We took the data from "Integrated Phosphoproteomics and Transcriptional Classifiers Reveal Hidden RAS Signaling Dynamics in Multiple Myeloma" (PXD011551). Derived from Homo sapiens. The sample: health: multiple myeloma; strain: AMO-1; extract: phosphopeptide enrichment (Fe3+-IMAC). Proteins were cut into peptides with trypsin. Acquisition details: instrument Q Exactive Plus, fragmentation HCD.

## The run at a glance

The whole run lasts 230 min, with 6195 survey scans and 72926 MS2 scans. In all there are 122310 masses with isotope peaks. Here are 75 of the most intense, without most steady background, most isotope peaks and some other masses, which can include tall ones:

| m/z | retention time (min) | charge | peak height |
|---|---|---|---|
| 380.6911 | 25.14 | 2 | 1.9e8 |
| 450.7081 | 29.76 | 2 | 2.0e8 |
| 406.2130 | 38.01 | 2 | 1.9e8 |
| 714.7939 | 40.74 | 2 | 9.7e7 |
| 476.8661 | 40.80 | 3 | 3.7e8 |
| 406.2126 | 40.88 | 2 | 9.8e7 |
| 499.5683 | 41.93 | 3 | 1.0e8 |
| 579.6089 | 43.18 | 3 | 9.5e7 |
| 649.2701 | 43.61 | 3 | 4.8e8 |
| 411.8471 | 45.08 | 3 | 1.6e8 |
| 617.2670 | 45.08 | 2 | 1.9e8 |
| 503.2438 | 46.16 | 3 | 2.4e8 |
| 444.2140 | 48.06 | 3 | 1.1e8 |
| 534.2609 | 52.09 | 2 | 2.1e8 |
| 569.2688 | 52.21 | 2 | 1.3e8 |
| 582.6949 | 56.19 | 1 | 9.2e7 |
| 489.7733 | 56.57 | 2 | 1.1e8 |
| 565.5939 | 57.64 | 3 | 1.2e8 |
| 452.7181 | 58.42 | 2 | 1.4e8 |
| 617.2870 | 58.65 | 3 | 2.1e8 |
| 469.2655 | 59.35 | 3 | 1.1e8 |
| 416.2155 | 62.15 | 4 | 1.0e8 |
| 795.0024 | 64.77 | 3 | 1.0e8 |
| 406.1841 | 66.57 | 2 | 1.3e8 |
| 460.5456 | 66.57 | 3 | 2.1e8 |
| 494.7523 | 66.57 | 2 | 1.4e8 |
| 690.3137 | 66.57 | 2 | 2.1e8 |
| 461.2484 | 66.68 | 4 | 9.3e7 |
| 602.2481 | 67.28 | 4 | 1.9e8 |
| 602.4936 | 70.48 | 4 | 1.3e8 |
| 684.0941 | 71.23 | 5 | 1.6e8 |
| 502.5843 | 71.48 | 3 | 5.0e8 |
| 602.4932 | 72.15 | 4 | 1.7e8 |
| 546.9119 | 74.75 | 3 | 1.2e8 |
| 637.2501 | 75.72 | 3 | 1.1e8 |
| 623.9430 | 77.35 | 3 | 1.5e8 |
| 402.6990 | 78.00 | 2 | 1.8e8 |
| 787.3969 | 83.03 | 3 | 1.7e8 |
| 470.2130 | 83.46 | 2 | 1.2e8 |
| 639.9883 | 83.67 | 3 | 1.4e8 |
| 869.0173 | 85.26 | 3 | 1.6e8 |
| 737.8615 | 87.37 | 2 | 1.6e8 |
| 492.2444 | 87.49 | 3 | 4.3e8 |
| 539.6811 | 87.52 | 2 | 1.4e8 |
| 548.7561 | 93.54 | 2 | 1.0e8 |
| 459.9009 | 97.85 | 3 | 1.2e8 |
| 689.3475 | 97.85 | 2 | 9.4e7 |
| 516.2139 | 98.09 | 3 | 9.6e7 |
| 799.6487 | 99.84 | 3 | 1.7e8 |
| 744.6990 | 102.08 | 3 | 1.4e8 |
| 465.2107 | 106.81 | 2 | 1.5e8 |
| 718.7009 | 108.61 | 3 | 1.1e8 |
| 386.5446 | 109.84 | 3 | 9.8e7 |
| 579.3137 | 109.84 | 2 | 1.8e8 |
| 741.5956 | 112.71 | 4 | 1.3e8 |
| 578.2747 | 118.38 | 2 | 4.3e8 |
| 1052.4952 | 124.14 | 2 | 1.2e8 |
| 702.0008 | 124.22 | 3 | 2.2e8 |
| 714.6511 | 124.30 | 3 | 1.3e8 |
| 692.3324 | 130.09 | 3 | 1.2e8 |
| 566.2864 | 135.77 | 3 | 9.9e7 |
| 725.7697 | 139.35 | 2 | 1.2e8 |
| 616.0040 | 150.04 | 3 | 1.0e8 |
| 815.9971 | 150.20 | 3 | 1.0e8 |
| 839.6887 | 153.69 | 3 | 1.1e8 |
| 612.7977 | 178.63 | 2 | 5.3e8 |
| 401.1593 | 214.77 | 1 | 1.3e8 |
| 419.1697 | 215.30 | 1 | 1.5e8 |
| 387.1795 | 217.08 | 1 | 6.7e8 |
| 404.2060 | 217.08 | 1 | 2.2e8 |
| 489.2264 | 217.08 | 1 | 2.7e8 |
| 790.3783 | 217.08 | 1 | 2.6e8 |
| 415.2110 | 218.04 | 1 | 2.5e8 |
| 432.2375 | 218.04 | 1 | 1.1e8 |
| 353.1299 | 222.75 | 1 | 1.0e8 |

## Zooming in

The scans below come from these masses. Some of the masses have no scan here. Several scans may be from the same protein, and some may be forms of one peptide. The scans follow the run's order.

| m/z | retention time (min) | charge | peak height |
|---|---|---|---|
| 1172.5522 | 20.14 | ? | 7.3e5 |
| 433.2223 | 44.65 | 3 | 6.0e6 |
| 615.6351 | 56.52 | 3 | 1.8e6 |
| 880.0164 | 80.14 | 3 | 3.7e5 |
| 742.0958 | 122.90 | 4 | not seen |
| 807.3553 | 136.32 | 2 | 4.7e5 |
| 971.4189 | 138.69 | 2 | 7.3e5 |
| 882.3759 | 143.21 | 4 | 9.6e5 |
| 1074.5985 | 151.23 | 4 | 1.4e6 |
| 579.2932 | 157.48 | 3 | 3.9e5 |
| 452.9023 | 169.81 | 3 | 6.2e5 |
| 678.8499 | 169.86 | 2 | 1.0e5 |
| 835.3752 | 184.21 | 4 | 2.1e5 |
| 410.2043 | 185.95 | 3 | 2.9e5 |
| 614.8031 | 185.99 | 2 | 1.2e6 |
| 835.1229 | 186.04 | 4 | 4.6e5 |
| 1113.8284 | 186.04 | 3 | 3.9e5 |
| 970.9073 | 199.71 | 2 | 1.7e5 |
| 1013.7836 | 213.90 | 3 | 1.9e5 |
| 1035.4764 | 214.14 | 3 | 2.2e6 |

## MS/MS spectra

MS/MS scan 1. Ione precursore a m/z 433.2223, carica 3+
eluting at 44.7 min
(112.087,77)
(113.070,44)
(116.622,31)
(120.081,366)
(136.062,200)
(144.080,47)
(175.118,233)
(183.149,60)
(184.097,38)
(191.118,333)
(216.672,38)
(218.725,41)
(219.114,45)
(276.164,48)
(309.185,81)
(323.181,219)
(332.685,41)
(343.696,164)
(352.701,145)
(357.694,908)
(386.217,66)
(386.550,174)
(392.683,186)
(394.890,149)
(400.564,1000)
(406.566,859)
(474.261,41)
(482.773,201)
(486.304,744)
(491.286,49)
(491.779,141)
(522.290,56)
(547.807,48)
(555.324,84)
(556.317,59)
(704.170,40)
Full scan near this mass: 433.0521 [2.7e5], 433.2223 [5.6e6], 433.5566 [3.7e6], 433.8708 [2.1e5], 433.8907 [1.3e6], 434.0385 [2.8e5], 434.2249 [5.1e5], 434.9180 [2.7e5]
Assignments:
  175.118 y1 +R
  276.164 y2 +T
  486.304 y4 +PL
  219.114 b2 +AF
  323.181 b5++ +NRR
  555.324 y5-H3PO4
  491.286 y8-H3PO4++
  357.694 b6-H3PO4++
  191.118 a2
  400.564 prec-H3PO4+++
  112.087 imm R-NH3
  120.081 imm F
Call: AFNRRS[Phospho]PLTR, probability 99%

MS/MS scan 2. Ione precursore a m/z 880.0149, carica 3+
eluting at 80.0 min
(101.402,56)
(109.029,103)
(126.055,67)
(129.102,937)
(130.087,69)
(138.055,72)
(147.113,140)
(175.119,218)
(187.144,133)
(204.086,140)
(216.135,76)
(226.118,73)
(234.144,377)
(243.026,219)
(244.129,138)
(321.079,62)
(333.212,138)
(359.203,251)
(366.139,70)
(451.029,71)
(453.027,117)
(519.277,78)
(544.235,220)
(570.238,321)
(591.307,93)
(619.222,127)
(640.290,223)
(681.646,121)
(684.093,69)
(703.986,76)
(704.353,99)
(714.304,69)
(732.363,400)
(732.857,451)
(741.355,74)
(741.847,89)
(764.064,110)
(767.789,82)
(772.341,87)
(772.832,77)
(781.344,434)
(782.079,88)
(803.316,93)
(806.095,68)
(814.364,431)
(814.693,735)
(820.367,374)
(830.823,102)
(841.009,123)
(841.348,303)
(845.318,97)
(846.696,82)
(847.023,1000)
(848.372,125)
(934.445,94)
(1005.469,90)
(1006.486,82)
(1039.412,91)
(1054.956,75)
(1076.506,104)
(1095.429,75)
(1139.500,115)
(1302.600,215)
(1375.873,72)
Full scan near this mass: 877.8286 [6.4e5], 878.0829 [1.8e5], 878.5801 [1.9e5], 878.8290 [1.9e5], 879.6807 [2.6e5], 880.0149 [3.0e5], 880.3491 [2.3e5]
Assignments:
  147.113 y1 +K
  234.144 y2 +S
  333.212 y3 +V
  519.277 y5 +GE
  704.353 y8 +GGA
  934.445 y10 +TE
  1005.469 y11 +A
  1076.506 y12 +A
  1302.600 y14 +PE
  244.129 b2 +KD
  544.235 b5 +QGD
  845.318 b8 +GED
  129.102 y1-H2O
  130.087 y1-NH3
  226.118 b2-H2O
  619.222 b11-H3PO4++
  767.789 b14-H3PO4++
  803.316 b15-H3PO4++
  1039.412 b21-H3PO4++
  216.135 a2
  847.023 prec-H3PO4+++
Call: KDQGDGEDS[Phospho]RS[Phospho]PEAATEGGAGEVSK isolated at M+1, probability 99%

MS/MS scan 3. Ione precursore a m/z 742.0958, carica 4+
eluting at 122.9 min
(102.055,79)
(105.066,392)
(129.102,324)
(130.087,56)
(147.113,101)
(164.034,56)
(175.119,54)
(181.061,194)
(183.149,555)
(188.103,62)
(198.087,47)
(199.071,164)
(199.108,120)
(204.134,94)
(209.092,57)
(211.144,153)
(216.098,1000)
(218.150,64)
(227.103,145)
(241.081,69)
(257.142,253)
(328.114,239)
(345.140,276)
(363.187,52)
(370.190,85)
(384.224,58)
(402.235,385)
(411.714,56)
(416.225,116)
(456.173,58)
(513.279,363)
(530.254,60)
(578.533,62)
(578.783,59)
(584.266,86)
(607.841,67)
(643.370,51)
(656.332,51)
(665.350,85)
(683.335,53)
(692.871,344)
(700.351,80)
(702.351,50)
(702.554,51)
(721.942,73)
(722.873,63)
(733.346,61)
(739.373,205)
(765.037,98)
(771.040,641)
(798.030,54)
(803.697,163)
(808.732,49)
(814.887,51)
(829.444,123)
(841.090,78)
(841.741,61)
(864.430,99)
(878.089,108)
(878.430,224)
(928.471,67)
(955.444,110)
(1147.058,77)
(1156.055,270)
Assignments:
  147.113 y1 +K
  218.150 y2 +A
  216.098 b2 +SQ
  814.887 b15++
  1156.055 b21++
  129.102 y1-H2O
  130.087 y1-NH3
  384.224 y4-H3PO4
  198.087 b2-H2O
  199.071 b2-NH3
  1147.058 b21-H2O++
  188.103 a2
  683.335 internal-PQQSLE
  102.055 imm E
Call: SQVSEDGTLRSLEPEPQQSLEDGS[Phospho]PAK isolated at M+1, probability 50%; or SQVSEDGTLRSLEPEPQQS[Phospho]LEDGSPAK isolated at M+1, probability 10%; or another sequence or form, probability 40%

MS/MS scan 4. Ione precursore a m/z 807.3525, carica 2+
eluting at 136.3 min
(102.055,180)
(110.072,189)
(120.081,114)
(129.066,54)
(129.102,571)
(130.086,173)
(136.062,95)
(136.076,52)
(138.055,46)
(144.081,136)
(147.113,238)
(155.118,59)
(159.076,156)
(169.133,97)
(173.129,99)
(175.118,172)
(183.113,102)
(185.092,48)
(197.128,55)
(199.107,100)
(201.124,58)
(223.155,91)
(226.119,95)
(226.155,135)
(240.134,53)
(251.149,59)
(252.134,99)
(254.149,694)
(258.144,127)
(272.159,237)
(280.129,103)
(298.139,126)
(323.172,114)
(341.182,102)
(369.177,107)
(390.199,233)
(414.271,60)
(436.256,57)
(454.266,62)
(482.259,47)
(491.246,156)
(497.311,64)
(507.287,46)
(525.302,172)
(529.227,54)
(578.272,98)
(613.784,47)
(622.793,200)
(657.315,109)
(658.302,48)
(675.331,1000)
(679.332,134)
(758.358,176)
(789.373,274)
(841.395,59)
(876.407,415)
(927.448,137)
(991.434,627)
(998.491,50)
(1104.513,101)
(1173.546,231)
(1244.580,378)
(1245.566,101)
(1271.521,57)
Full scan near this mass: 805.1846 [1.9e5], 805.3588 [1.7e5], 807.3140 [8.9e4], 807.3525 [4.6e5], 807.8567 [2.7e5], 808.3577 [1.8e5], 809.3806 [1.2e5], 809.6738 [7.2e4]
Assignments:
  147.113 y1 +K
  390.199 y3 +NE
  491.246 y4 +T
  578.272 y5 +S
  675.331 y6 +P
  789.373 y7 +N
  876.407 y8 +S
  991.434 y9 +D
  1104.513 y10 +L
  1271.521 y11 +S[Phospho]
  159.076 b2 +AS
  272.159 b3 +L
  129.102 y1-H2O
  130.086 y1-NH3
  258.144 y2-H2O
  657.315 y6-H2O
  658.302 y6-NH3
  1173.546 y11-H3PO4
  1244.580 y12-H3PO4
  622.793 y12-H3PO4++
  679.332 y13-H3PO4++
  254.149 b3-H2O
  525.302 b6-H3PO4
  173.129 internal-SL-CO
  183.113 internal-SL-H2O
  185.092 internal-PS
  201.124 internal-SL
  529.227 internal-PSTNE
  102.055 imm E
Call: ASLAS[Phospho]LDSNPSTNEK, probability 90%

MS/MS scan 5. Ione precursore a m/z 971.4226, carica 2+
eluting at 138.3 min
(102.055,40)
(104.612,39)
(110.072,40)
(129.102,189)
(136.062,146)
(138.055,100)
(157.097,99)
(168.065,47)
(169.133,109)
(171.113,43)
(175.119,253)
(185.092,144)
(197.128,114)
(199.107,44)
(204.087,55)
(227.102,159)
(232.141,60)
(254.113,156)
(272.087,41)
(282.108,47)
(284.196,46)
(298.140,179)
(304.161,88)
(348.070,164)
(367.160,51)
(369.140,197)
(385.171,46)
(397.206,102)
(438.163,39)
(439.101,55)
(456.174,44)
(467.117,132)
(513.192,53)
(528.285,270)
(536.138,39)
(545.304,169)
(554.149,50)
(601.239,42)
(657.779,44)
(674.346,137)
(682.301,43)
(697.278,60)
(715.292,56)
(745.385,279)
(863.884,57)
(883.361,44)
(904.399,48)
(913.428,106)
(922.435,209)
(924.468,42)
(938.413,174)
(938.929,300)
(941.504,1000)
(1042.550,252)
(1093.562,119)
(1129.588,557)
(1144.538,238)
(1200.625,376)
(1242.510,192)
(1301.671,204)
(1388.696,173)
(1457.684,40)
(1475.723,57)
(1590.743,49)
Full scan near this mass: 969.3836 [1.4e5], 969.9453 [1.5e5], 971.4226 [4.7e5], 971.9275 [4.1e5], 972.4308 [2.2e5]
Assignments:
  175.119 y1 +R
  304.161 y2 +E
  545.304 y4 +QI
  674.346 y5 +E
  745.385 y6 +A
  941.504 y8 +PV
  1042.550 y9 +T
  1129.588 y10 +S
  1200.625 y11 +A
  1301.671 y12 +T
  1388.696 y13 +S
  1475.723 y14 +S
  185.092 b2 +SP
  467.117 b4 +S[Phospho]D
  554.149 b5 +S
  254.113 b3-H3PO4
  369.140 b4-H3PO4
  456.174 b5-H3PO4
  536.138 b5-H2O
  715.292 b8-H3PO4
  157.097 a2
  922.435 prec-H3PO4++
  169.133 internal-PV-CO
  171.113 internal-VA
  197.128 internal-PV
  199.107 internal-TP
  397.206 internal-PVAE
  102.055 imm E
Call: SPS[Phospho]DSSTASTPVAEQIER, probability 90%; or S[Phospho]PSDSSTASTPVAEQIER, probability 5%

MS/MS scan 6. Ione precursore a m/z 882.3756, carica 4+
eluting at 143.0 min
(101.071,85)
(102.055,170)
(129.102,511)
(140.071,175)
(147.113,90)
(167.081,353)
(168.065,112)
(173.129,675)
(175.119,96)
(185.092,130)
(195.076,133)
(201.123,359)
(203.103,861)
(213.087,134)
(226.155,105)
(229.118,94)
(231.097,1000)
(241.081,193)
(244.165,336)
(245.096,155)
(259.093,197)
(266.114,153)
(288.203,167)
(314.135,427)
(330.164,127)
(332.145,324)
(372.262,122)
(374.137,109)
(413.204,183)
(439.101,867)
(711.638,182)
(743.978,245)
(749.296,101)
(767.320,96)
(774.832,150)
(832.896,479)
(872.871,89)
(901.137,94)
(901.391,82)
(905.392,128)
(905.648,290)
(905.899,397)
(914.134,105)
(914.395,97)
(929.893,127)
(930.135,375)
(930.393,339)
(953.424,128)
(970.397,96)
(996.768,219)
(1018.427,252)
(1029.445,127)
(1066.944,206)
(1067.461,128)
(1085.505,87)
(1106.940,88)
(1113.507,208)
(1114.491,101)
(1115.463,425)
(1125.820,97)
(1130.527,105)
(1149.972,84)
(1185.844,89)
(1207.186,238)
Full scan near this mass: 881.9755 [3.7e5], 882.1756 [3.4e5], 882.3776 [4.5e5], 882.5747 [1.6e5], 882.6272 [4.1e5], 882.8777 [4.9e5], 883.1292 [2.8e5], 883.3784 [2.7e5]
Assignments:
  175.119 y1 +R
  774.832 y13++
  1018.427 y18++
  1066.944 y19++ +P
  711.638 y19+++
  1130.527 b10
  749.296 b6-NH3
  1113.507 b10-NH3
  832.896 b16-H3PO4++
  872.871 b16-H2O++
  101.071 a1
Call: QVQSRS[Phospho]PPAVPS[Phospho]PPSSTDHSSHFSNFNDNSR, probability 40%; or QVQS[Phospho]RSPPAVPS[Phospho]PPSSTDHSSHFSNFNDNSR, probability 15%; or another sequence or form, probability 45%

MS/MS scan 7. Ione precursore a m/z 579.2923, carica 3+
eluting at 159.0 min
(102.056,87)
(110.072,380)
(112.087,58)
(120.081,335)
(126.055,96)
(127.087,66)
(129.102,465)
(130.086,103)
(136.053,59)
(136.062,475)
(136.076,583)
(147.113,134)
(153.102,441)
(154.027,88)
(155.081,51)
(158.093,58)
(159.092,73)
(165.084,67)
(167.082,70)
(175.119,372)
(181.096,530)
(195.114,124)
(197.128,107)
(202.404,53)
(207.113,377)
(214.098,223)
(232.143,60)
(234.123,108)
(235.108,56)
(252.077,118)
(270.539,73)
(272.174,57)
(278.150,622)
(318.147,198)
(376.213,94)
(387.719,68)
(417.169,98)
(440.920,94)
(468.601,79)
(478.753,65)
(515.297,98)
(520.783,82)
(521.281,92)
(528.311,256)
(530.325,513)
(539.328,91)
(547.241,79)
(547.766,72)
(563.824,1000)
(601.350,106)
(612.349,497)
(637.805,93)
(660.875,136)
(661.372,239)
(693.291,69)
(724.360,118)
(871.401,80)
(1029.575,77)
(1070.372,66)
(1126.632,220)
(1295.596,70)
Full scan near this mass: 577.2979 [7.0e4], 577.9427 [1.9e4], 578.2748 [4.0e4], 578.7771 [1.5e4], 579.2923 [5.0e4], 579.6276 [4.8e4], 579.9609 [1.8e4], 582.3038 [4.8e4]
Assignments:
  147.113 y1 +K
  528.311 y5
  1029.575 y10
  515.297 y10++
  1126.632 y11 +P
  563.824 y11++
  612.349 y12++ +P
  660.875 y13++ +P
  440.920 y13+++
  235.108 b2 +AY
  129.102 y1-H2O
  130.086 y1-NH3
  318.147 b3-H3PO4
  207.113 a2
  110.072 imm H
  136.076 imm Y
Call: AYT[Phospho]PPPPLGPHPNLGK, probability 90%

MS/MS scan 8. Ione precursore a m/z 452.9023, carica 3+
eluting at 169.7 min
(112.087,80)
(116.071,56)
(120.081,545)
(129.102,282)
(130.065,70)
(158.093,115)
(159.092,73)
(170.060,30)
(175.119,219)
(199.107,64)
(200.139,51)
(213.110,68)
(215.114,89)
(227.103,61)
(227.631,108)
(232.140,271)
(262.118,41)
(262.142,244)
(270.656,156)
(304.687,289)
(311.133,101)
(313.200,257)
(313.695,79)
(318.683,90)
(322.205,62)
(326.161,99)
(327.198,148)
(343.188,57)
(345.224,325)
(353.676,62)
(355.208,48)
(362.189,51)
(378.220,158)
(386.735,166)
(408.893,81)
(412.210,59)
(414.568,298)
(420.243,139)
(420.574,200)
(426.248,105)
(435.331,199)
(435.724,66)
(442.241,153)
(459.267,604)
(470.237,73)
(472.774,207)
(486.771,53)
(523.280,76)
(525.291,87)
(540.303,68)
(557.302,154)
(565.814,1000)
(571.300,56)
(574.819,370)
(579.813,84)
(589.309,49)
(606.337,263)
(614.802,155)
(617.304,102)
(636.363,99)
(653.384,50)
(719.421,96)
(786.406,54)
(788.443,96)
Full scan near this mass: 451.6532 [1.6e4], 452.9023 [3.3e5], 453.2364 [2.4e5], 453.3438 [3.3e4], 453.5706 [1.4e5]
Assignments:
  175.119 y1 +R
  232.140 y2 +G
  345.224 y3 +L
  459.267 y4 +N
  606.337 y5 +F
  719.421 y6 +I
  614.802 y9++ +WRS[Phospho]
  158.093 b2++ +KW
  215.114 y2-NH3
  442.241 y4-NH3
  589.309 y5-NH3
  788.443 y7-H3PO4
  472.774 y8-H3PO4++
  565.814 y9-H3PO4++
  227.631 b3-NH3++
  540.303 b4-H3PO4
  270.656 b4-H3PO4++
  311.133 b4-NH3++
  653.384 b5-H3PO4
  327.198 b5-H3PO4++
  420.243 prec-H3PO4+++
  262.118 internal-FN
  343.188 internal-WR
  112.087 imm R-NH3
  120.081 imm F
  159.092 imm W
  420.574 prec-H3PO4+++ isotope
Call: KWRS[Phospho]IFNLGR, probability 99%

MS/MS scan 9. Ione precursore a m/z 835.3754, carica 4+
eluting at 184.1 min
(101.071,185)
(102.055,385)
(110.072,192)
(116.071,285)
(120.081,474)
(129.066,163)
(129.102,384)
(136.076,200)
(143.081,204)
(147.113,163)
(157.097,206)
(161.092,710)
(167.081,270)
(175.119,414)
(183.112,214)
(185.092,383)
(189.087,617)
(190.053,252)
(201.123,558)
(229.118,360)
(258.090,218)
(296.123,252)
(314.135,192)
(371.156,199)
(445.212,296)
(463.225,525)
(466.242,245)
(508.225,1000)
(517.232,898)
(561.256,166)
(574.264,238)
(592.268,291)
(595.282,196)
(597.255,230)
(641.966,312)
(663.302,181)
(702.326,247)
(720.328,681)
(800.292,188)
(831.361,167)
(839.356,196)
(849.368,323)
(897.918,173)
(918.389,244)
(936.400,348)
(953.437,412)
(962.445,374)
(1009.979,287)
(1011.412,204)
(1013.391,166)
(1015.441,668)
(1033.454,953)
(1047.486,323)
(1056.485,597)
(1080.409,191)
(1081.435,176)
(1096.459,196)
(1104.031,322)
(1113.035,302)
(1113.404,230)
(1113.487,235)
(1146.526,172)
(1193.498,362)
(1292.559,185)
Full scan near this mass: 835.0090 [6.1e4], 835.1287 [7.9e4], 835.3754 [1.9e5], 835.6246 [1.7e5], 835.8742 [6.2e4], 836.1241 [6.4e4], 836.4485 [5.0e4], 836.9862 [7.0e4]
Assignments:
  175.119 y1 +R
  463.225 y5
  592.268 y6 +E
  663.302 y7 +A
  720.328 y8 +G
  849.368 y9 +E
  936.400 y10 +S
  1033.454 y11 +P
  517.232 y11++
  1146.526 y12 +L
  189.087 b2 +TS
  597.255 b16+++
  1096.459 b19++ +C[Carbamidomethyl]LE
  445.212 y5-H2O
  574.264 y6-H2O
  831.361 y9-H2O
  918.389 y10-H2O
  1015.441 y11-H2O
  508.225 y11-H2O++
  1047.486 b19-H3PO4++
  1104.031 b20-H3PO4++
  161.092 a2
  101.071 internal-GA-CO
  129.066 internal-GA
  157.097 internal-SP-CO
  167.081 internal-SP-H2O
  183.112 internal-IS-H2O
  185.092 internal-SP
  201.123 internal-IS
  258.090 internal-PC[Carbamidomethyl]
  296.123 internal-PSE-H2O
  314.135 internal-PSE
  371.156 internal-PSEG
  102.055 imm E
  110.072 imm H
Call: TSPC[Carbamidomethyl]SMISAHS[Phospho]PRPLSC[Carbamidomethyl]LELPSEGAEGSGSR isolated at M+1, probability 40%; or TSPC[Carbamidomethyl]S[Phospho]MISAHSPRPLSC[Carbamidomethyl]LELPSEGAEGSGSR isolated at M+1, probability 20%; or TSPC[Carbamidomethyl]SMIS[Phospho]AHSPRPLSC[Carbamidomethyl]LELPSEGAEGSGSR isolated at M+1, probability 15%; or TSPC[Carbamidomethyl]SMISAHSPRPLS[Phospho]C[Carbamidomethyl]LELPSEGAEGSGSR isolated at M+1, probability 10%; or another sequence or form, probability 15%

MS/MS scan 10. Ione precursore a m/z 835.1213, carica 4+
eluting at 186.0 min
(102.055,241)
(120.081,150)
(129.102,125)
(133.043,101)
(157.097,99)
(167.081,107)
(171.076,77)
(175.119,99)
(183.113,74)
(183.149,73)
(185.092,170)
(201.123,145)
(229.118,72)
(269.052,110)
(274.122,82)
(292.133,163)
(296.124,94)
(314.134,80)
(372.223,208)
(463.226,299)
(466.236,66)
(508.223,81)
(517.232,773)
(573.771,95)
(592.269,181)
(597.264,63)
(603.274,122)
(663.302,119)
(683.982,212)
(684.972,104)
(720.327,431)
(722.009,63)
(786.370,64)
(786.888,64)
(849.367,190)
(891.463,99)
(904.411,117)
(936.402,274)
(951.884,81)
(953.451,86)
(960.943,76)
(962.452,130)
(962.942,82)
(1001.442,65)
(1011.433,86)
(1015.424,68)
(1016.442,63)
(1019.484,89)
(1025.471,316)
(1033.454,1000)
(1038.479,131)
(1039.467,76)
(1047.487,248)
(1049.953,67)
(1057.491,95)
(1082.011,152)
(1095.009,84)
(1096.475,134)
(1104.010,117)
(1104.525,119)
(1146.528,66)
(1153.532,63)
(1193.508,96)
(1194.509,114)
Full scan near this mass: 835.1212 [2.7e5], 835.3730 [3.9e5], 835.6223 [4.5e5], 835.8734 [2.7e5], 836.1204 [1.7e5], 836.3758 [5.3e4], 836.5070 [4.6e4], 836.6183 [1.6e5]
Assignments:
  175.119 y1 +R
  463.226 y5
  592.269 y6 +E
  663.302 y7 +A
  720.327 y8 +G
  849.367 y9 +E
  936.402 y10 +S
  1033.454 y11 +P
  517.232 y11++
  573.771 y12++ +L
  269.052 b2 +TS[Phospho]
  597.264 b16+++
  1096.475 b19++ +C[Carbamidomethyl]LE
  508.223 y11-H2O++
  171.076 b2-H3PO4
  1047.487 b19-H3PO4++
  157.097 internal-SP-CO
  167.081 internal-SP-H2O
  183.113 internal-IS-H2O
  185.092 internal-SP
  201.123 internal-IS
  274.122 internal-C[Carbamidomethyl]L
  296.124 internal-PSE-H2O
  314.134 internal-PSE
  102.055 imm E
  133.043 imm C(cam)
Call: TS[Phospho]PC[Carbamidomethyl]SMISAHSPRPLSC[Carbamidomethyl]LELPSEGAEGSGSR, probability 75%; or another sequence or form, probability 25%

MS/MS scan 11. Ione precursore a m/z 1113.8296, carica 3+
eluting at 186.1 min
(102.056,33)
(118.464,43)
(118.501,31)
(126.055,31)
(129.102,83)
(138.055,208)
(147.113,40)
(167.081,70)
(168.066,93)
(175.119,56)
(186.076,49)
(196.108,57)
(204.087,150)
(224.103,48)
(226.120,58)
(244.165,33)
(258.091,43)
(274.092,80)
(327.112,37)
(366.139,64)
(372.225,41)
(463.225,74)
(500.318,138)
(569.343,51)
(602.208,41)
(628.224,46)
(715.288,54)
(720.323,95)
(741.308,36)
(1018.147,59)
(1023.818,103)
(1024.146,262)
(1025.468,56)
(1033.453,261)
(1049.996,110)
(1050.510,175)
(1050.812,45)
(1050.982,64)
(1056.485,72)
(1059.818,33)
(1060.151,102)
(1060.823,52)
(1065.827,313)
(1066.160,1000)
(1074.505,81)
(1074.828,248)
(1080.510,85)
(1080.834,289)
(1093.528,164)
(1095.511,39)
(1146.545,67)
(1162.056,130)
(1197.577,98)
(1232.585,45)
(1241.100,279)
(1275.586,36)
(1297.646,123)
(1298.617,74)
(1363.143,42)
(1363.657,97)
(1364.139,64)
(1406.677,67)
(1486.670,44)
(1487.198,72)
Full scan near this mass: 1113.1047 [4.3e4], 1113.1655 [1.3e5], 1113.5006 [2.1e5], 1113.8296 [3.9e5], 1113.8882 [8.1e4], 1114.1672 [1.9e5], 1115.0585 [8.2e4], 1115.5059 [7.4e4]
Assignments:
  175.119 y1 +R
  463.225 y5
  720.323 y8 +GAE
  1033.453 y11 +PSE
  1146.545 y12 +L
  1275.586 y13 +E
  1049.996 y20++
  1093.528 y21++ +S
  1162.056 y22++ +H
  1197.577 y23++ +A
  1241.100 y24++ +S
  1297.646 y25++ +I
  1363.143 y26++ +M
  1406.677 y27++ +S
  1486.670 y28++ +C[Carbamidomethyl]
  1232.585 y24-NH3++
  1080.510 prec-H3PO4+++
  102.056 imm E
Call: TS[Phospho]PC[Carbamidomethyl]SMISAHSPRPLSC[Carbamidomethyl]LELPSEGAEGSGSR isolated at M+2, probability 75%; or T[Phospho]SPC[Carbamidomethyl]SMISAHSPRPLSC[Carbamidomethyl]LELPSEGAEGSGSR isolated at M+2, probability 20%

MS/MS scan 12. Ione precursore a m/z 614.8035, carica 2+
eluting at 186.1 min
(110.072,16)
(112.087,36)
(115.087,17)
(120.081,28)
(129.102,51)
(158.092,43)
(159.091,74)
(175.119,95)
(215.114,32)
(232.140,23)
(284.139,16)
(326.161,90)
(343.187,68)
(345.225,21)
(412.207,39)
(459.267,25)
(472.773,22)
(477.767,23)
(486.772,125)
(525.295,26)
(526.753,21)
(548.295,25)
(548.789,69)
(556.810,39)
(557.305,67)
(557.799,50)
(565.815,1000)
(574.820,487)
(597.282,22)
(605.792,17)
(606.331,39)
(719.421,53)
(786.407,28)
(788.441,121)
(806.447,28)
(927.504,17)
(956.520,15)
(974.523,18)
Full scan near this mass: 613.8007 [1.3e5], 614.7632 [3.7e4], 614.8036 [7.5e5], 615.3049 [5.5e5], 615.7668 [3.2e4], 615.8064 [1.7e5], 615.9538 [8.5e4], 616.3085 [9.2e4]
Compared with scan 8, this peptide measures about 128.09 Da lighter. Shared peaks include that scan's y1, y2, y3, y4, y5 and y6.
Assignments:
  175.119 y1 +R
  232.140 y2 +G
  345.225 y3 +L
  459.267 y4 +N
  606.331 y5 +F
  719.421 y6 +I
  343.187 b2 +WR
  158.092 y1-NH3
  215.114 y2-NH3
  788.441 y7-H3PO4
  472.773 y8-H3PO4++
  326.161 b2-NH3
  412.207 b3-H3PO4
  525.295 b4-H3PO4
  786.407 b6-H3PO4
  956.520 b8-H3PO4
  565.815 prec-H3PO4++
  605.792 prec-H2O++
  112.087 imm R-NH3
  120.081 imm F
  159.091 imm W
Call: WRS[Phospho]IFNLGR, probability 99%

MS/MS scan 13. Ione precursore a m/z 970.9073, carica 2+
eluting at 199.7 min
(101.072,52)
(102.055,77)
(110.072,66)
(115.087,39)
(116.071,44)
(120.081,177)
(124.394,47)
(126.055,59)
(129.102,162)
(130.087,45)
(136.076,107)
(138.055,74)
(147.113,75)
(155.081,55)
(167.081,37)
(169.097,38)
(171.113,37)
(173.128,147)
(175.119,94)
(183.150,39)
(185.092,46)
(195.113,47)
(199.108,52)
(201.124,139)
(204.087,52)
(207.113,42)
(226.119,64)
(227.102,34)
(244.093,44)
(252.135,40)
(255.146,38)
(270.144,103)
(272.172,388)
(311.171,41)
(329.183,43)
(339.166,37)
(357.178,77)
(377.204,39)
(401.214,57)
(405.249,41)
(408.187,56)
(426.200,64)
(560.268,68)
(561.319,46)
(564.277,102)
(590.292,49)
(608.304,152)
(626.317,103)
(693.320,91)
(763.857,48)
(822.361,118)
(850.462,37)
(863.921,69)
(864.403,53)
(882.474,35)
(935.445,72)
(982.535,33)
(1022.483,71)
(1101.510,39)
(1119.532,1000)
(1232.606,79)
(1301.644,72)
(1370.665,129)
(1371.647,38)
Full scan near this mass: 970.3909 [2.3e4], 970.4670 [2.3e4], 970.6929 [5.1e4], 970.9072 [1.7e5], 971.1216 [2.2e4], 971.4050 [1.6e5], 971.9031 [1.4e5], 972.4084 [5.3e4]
Assignments:
  175.119 y1 +R
  272.172 y2 +P
  401.214 y3 +E
  564.277 y4 +Y
  693.320 y5 +E
  822.361 y6 +E
  935.445 y7 +L
  1022.483 y8 +S
  1119.532 y9 +P
  560.268 y9++
  1232.606 y10 +L
  201.124 b2 +TV
  255.146 y2-NH3
  1101.510 y9-H2O
  608.304 y10-NH3++
  1301.644 y11-H3PO4
  270.144 b3-H3PO4
  357.178 b4-H3PO4
  173.128 a2
  167.081 internal-PS-H2O
  185.092 internal-PS
  199.108 internal-EP-CO
  227.102 internal-EP
  102.055 imm E
  136.076 imm Y
Call: TVS[Phospho]SSS[Phospho]LPSLEEYEPR, probability 50%; or TVSS[Phospho]SS[Phospho]LPSLEEYEPR, probability 20%; or TVS[Phospho]SS[Phospho]SLPSLEEYEPR, probability 10%; or TVSSS[Phospho]S[Phospho]LPSLEEYEPR, probability 5%; or another sequence or form, probability 15%

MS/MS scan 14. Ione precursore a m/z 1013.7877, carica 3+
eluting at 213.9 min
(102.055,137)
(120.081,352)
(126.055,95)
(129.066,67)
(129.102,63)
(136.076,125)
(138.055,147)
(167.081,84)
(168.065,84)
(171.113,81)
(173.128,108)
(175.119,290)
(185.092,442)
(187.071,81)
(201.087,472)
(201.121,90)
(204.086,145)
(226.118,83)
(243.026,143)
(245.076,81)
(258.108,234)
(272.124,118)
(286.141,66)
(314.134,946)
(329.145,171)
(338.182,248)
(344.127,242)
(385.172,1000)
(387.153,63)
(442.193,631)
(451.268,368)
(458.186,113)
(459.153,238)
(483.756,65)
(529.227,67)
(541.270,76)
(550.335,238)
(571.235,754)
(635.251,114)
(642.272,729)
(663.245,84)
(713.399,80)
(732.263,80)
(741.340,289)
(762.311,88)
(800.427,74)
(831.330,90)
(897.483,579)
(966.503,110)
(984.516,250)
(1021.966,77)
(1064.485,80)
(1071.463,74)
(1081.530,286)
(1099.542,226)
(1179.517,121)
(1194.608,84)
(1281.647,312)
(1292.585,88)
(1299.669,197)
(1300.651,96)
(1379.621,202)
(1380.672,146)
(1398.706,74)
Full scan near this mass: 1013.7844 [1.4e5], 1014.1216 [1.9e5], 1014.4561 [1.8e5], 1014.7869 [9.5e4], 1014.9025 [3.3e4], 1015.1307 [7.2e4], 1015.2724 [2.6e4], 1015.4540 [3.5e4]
Assignments:
  175.119 y1 +R
  338.182 y2 +Y
  451.268 y3 +L
  550.335 y4 +V
  713.399 y5 +Y
  800.427 y6 +S
  897.483 y7 +P
  1064.485 y8 +S[Phospho]
  1179.517 y9 +D
  1292.585 y10 +L
  1379.621 y11 +S
  185.092 b2 +[Acetyl]-AA
  314.134 b3 +E
  385.172 b4 +A
  442.193 b5 +G
  571.235 b6 +E
  642.272 b7 +A
  741.340 b8 +V
  966.503 y8-H3PO4
  483.756 y8-H3PO4++
  1081.530 y9-H3PO4
  541.270 y9-H3PO4++
  1194.608 y10-H3PO4
  1281.647 y11-H3PO4
  167.081 b2-H2O
  286.141 a3
  129.066 internal-AG
  171.113 internal-AV
  173.128 internal-SL-CO
  187.071 internal-GE
  201.087 internal-AE
  201.121 internal-SL
  258.108 internal-EAG
  272.124 internal-AEA
  329.145 internal-AEAG
  344.127 internal-PMD
  387.153 internal-EAGE
  459.153 internal-PMDD
  663.245 internal-PMDDGF
  102.055 imm E
  120.081 imm F
  136.076 imm Y
Call: [Acetyl]-AAEAGEAVASPMDDGFVSLDS[Phospho]PSYVLYR, probability 99%

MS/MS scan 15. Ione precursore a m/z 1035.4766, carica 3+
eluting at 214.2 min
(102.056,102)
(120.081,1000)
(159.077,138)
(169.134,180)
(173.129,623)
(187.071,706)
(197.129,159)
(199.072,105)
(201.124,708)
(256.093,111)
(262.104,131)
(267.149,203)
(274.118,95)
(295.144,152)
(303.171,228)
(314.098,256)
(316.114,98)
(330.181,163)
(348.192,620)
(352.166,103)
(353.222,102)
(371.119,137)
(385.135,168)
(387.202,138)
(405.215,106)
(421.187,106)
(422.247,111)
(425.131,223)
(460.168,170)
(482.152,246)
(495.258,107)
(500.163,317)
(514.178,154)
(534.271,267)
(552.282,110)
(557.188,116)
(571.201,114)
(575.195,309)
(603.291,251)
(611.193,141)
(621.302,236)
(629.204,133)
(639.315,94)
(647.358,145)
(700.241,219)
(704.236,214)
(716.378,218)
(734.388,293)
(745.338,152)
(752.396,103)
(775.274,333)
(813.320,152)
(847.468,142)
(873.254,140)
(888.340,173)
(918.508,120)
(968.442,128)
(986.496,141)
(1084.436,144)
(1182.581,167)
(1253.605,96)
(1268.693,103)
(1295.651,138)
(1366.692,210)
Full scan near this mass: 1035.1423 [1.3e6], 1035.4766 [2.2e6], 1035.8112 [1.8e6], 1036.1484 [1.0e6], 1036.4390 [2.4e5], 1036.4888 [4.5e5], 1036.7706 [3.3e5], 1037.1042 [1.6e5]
Assignments:
  262.104 y3 +GEG
  873.254 y8
  1084.436 y20++
  968.442 y27+++
  201.124 b2 +SL
  348.192 b3 +F
  495.258 b4 +F
  552.282 b5 +G
  639.315 b6 +S
  752.396 b7 +I
  187.071 y2-H2O
  460.168 y5-H3PO4
  575.195 y6-H3PO4
  704.236 y7-H3PO4
  775.274 y8-H3PO4
  330.181 b3-H2O
  534.271 b5-H2O
  621.302 b6-H2O
  734.388 b7-H2O
  847.468 b8-H2O
  918.508 b9-H2O
  173.129 a2
  169.134 internal-PV-CO
  197.129 internal-PV
  267.149 internal-FF-CO
  295.144 internal-FF
  316.114 internal-AED
  352.166 internal-FFG
  405.215 internal-FGSI
  102.056 imm E
  120.081 imm F
Call: SLFFGSILAPVRSPQGPS[Phospho]PVLAEDS[Phospho]EGEG isolated at M+1, probability 50%; or SLFFGSILAPVRS[Phospho]PQGPSPVLAEDS[Phospho]EGEG isolated at M+1, probability 30%; or SLFFGSILAPVRS[Phospho]PQGPS[Phospho]PVLAEDSEGEG isolated at M+1, probability 10%

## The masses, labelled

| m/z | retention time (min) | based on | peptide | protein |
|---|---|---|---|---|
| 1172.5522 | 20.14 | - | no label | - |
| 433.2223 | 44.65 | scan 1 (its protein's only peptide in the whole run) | AFNRRS[Phospho]PLTR | ZNF460 (rests on one peptide) |
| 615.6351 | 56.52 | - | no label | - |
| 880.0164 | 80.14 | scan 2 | KDQGDGEDS[Phospho]RS[Phospho]PEAATEGGAGEVSK isolated at M+1 | ARHGAP30 |
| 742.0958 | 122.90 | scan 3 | SQVSEDGTLRSLEPEPQQSLEDGS[Phospho]PAK isolated at M+1 (only a guess) | HID1, if the peptide is right |
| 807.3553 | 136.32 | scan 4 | ASLAS[Phospho]LDSNPSTNEK | DOCK10 |
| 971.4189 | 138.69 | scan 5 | SPS[Phospho]DSSTASTPVAEQIER (site uncertain) | DBN1 |
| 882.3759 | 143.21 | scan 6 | QVQSRS[Phospho]PPAVPS[Phospho]PPSSTDHSSHFSNFNDNSR (only a guess) | HELZ, if the peptide is right |
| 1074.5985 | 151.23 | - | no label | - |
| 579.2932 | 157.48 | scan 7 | AYT[Phospho]PPPPLGPHPNLGK | HELZ |
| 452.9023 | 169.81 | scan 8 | KWRS[Phospho]IFNLGR | ARHGAP30 |
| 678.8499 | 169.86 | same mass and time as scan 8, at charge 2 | KWRS[Phospho]IFNLGR | ARHGAP30 |
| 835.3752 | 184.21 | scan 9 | TSPC[Carbamidomethyl]SMISAHS[Phospho]PRPLSC[Carbamidomethyl]LELPSEGAEGSGSR isolated at M+1 (site uncertain) | ARHGAP30 |
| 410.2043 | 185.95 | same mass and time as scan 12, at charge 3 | WRS[Phospho]IFNLGR | ARHGAP30 |
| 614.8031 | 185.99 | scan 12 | WRS[Phospho]IFNLGR | ARHGAP30 |
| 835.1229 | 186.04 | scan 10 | TS[Phospho]PC[Carbamidomethyl]SMISAHSPRPLSC[Carbamidomethyl]LELPSEGAEGSGSR (uncertain) | ARHGAP30, if the peptide is right |
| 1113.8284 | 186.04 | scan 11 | TS[Phospho]PC[Carbamidomethyl]SMISAHSPRPLSC[Carbamidomethyl]LELPSEGAEGSGSR isolated at M+2 (site uncertain) | ARHGAP30 |
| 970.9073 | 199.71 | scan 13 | TVS[Phospho]SSS[Phospho]LPSLEEYEPR (site uncertain) | HELZ |
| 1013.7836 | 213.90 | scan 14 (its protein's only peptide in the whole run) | [Acetyl]-AAEAGEAVASPMDDGFVSLDS[Phospho]PSYVLYR | FNTA (rests on one peptide) |
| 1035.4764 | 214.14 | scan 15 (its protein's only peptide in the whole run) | SLFFGSILAPVRSPQGPS[Phospho]PVLAEDS[Phospho]EGEG isolated at M+1 (site uncertain) | RAD9A (rests on one peptide) |

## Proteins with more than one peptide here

- Scans 2, 8, 9, 11 and 12: 4 peptides of Rho GTPase-activating protein 30 (ARHGAP30, Q7Z6I6). These scans cover residues 288-297, 812-836 and 1033-1063 of its 1101 residues. Scan 10 may belong here too.
- Scans 7 and 13: 2 peptides of Probable helicase with zinc finger domain (HELZ, P42694). These scans cover residues 1161-1176 and 1736-1751 of its 1942 residues. Scan 6 may belong here too.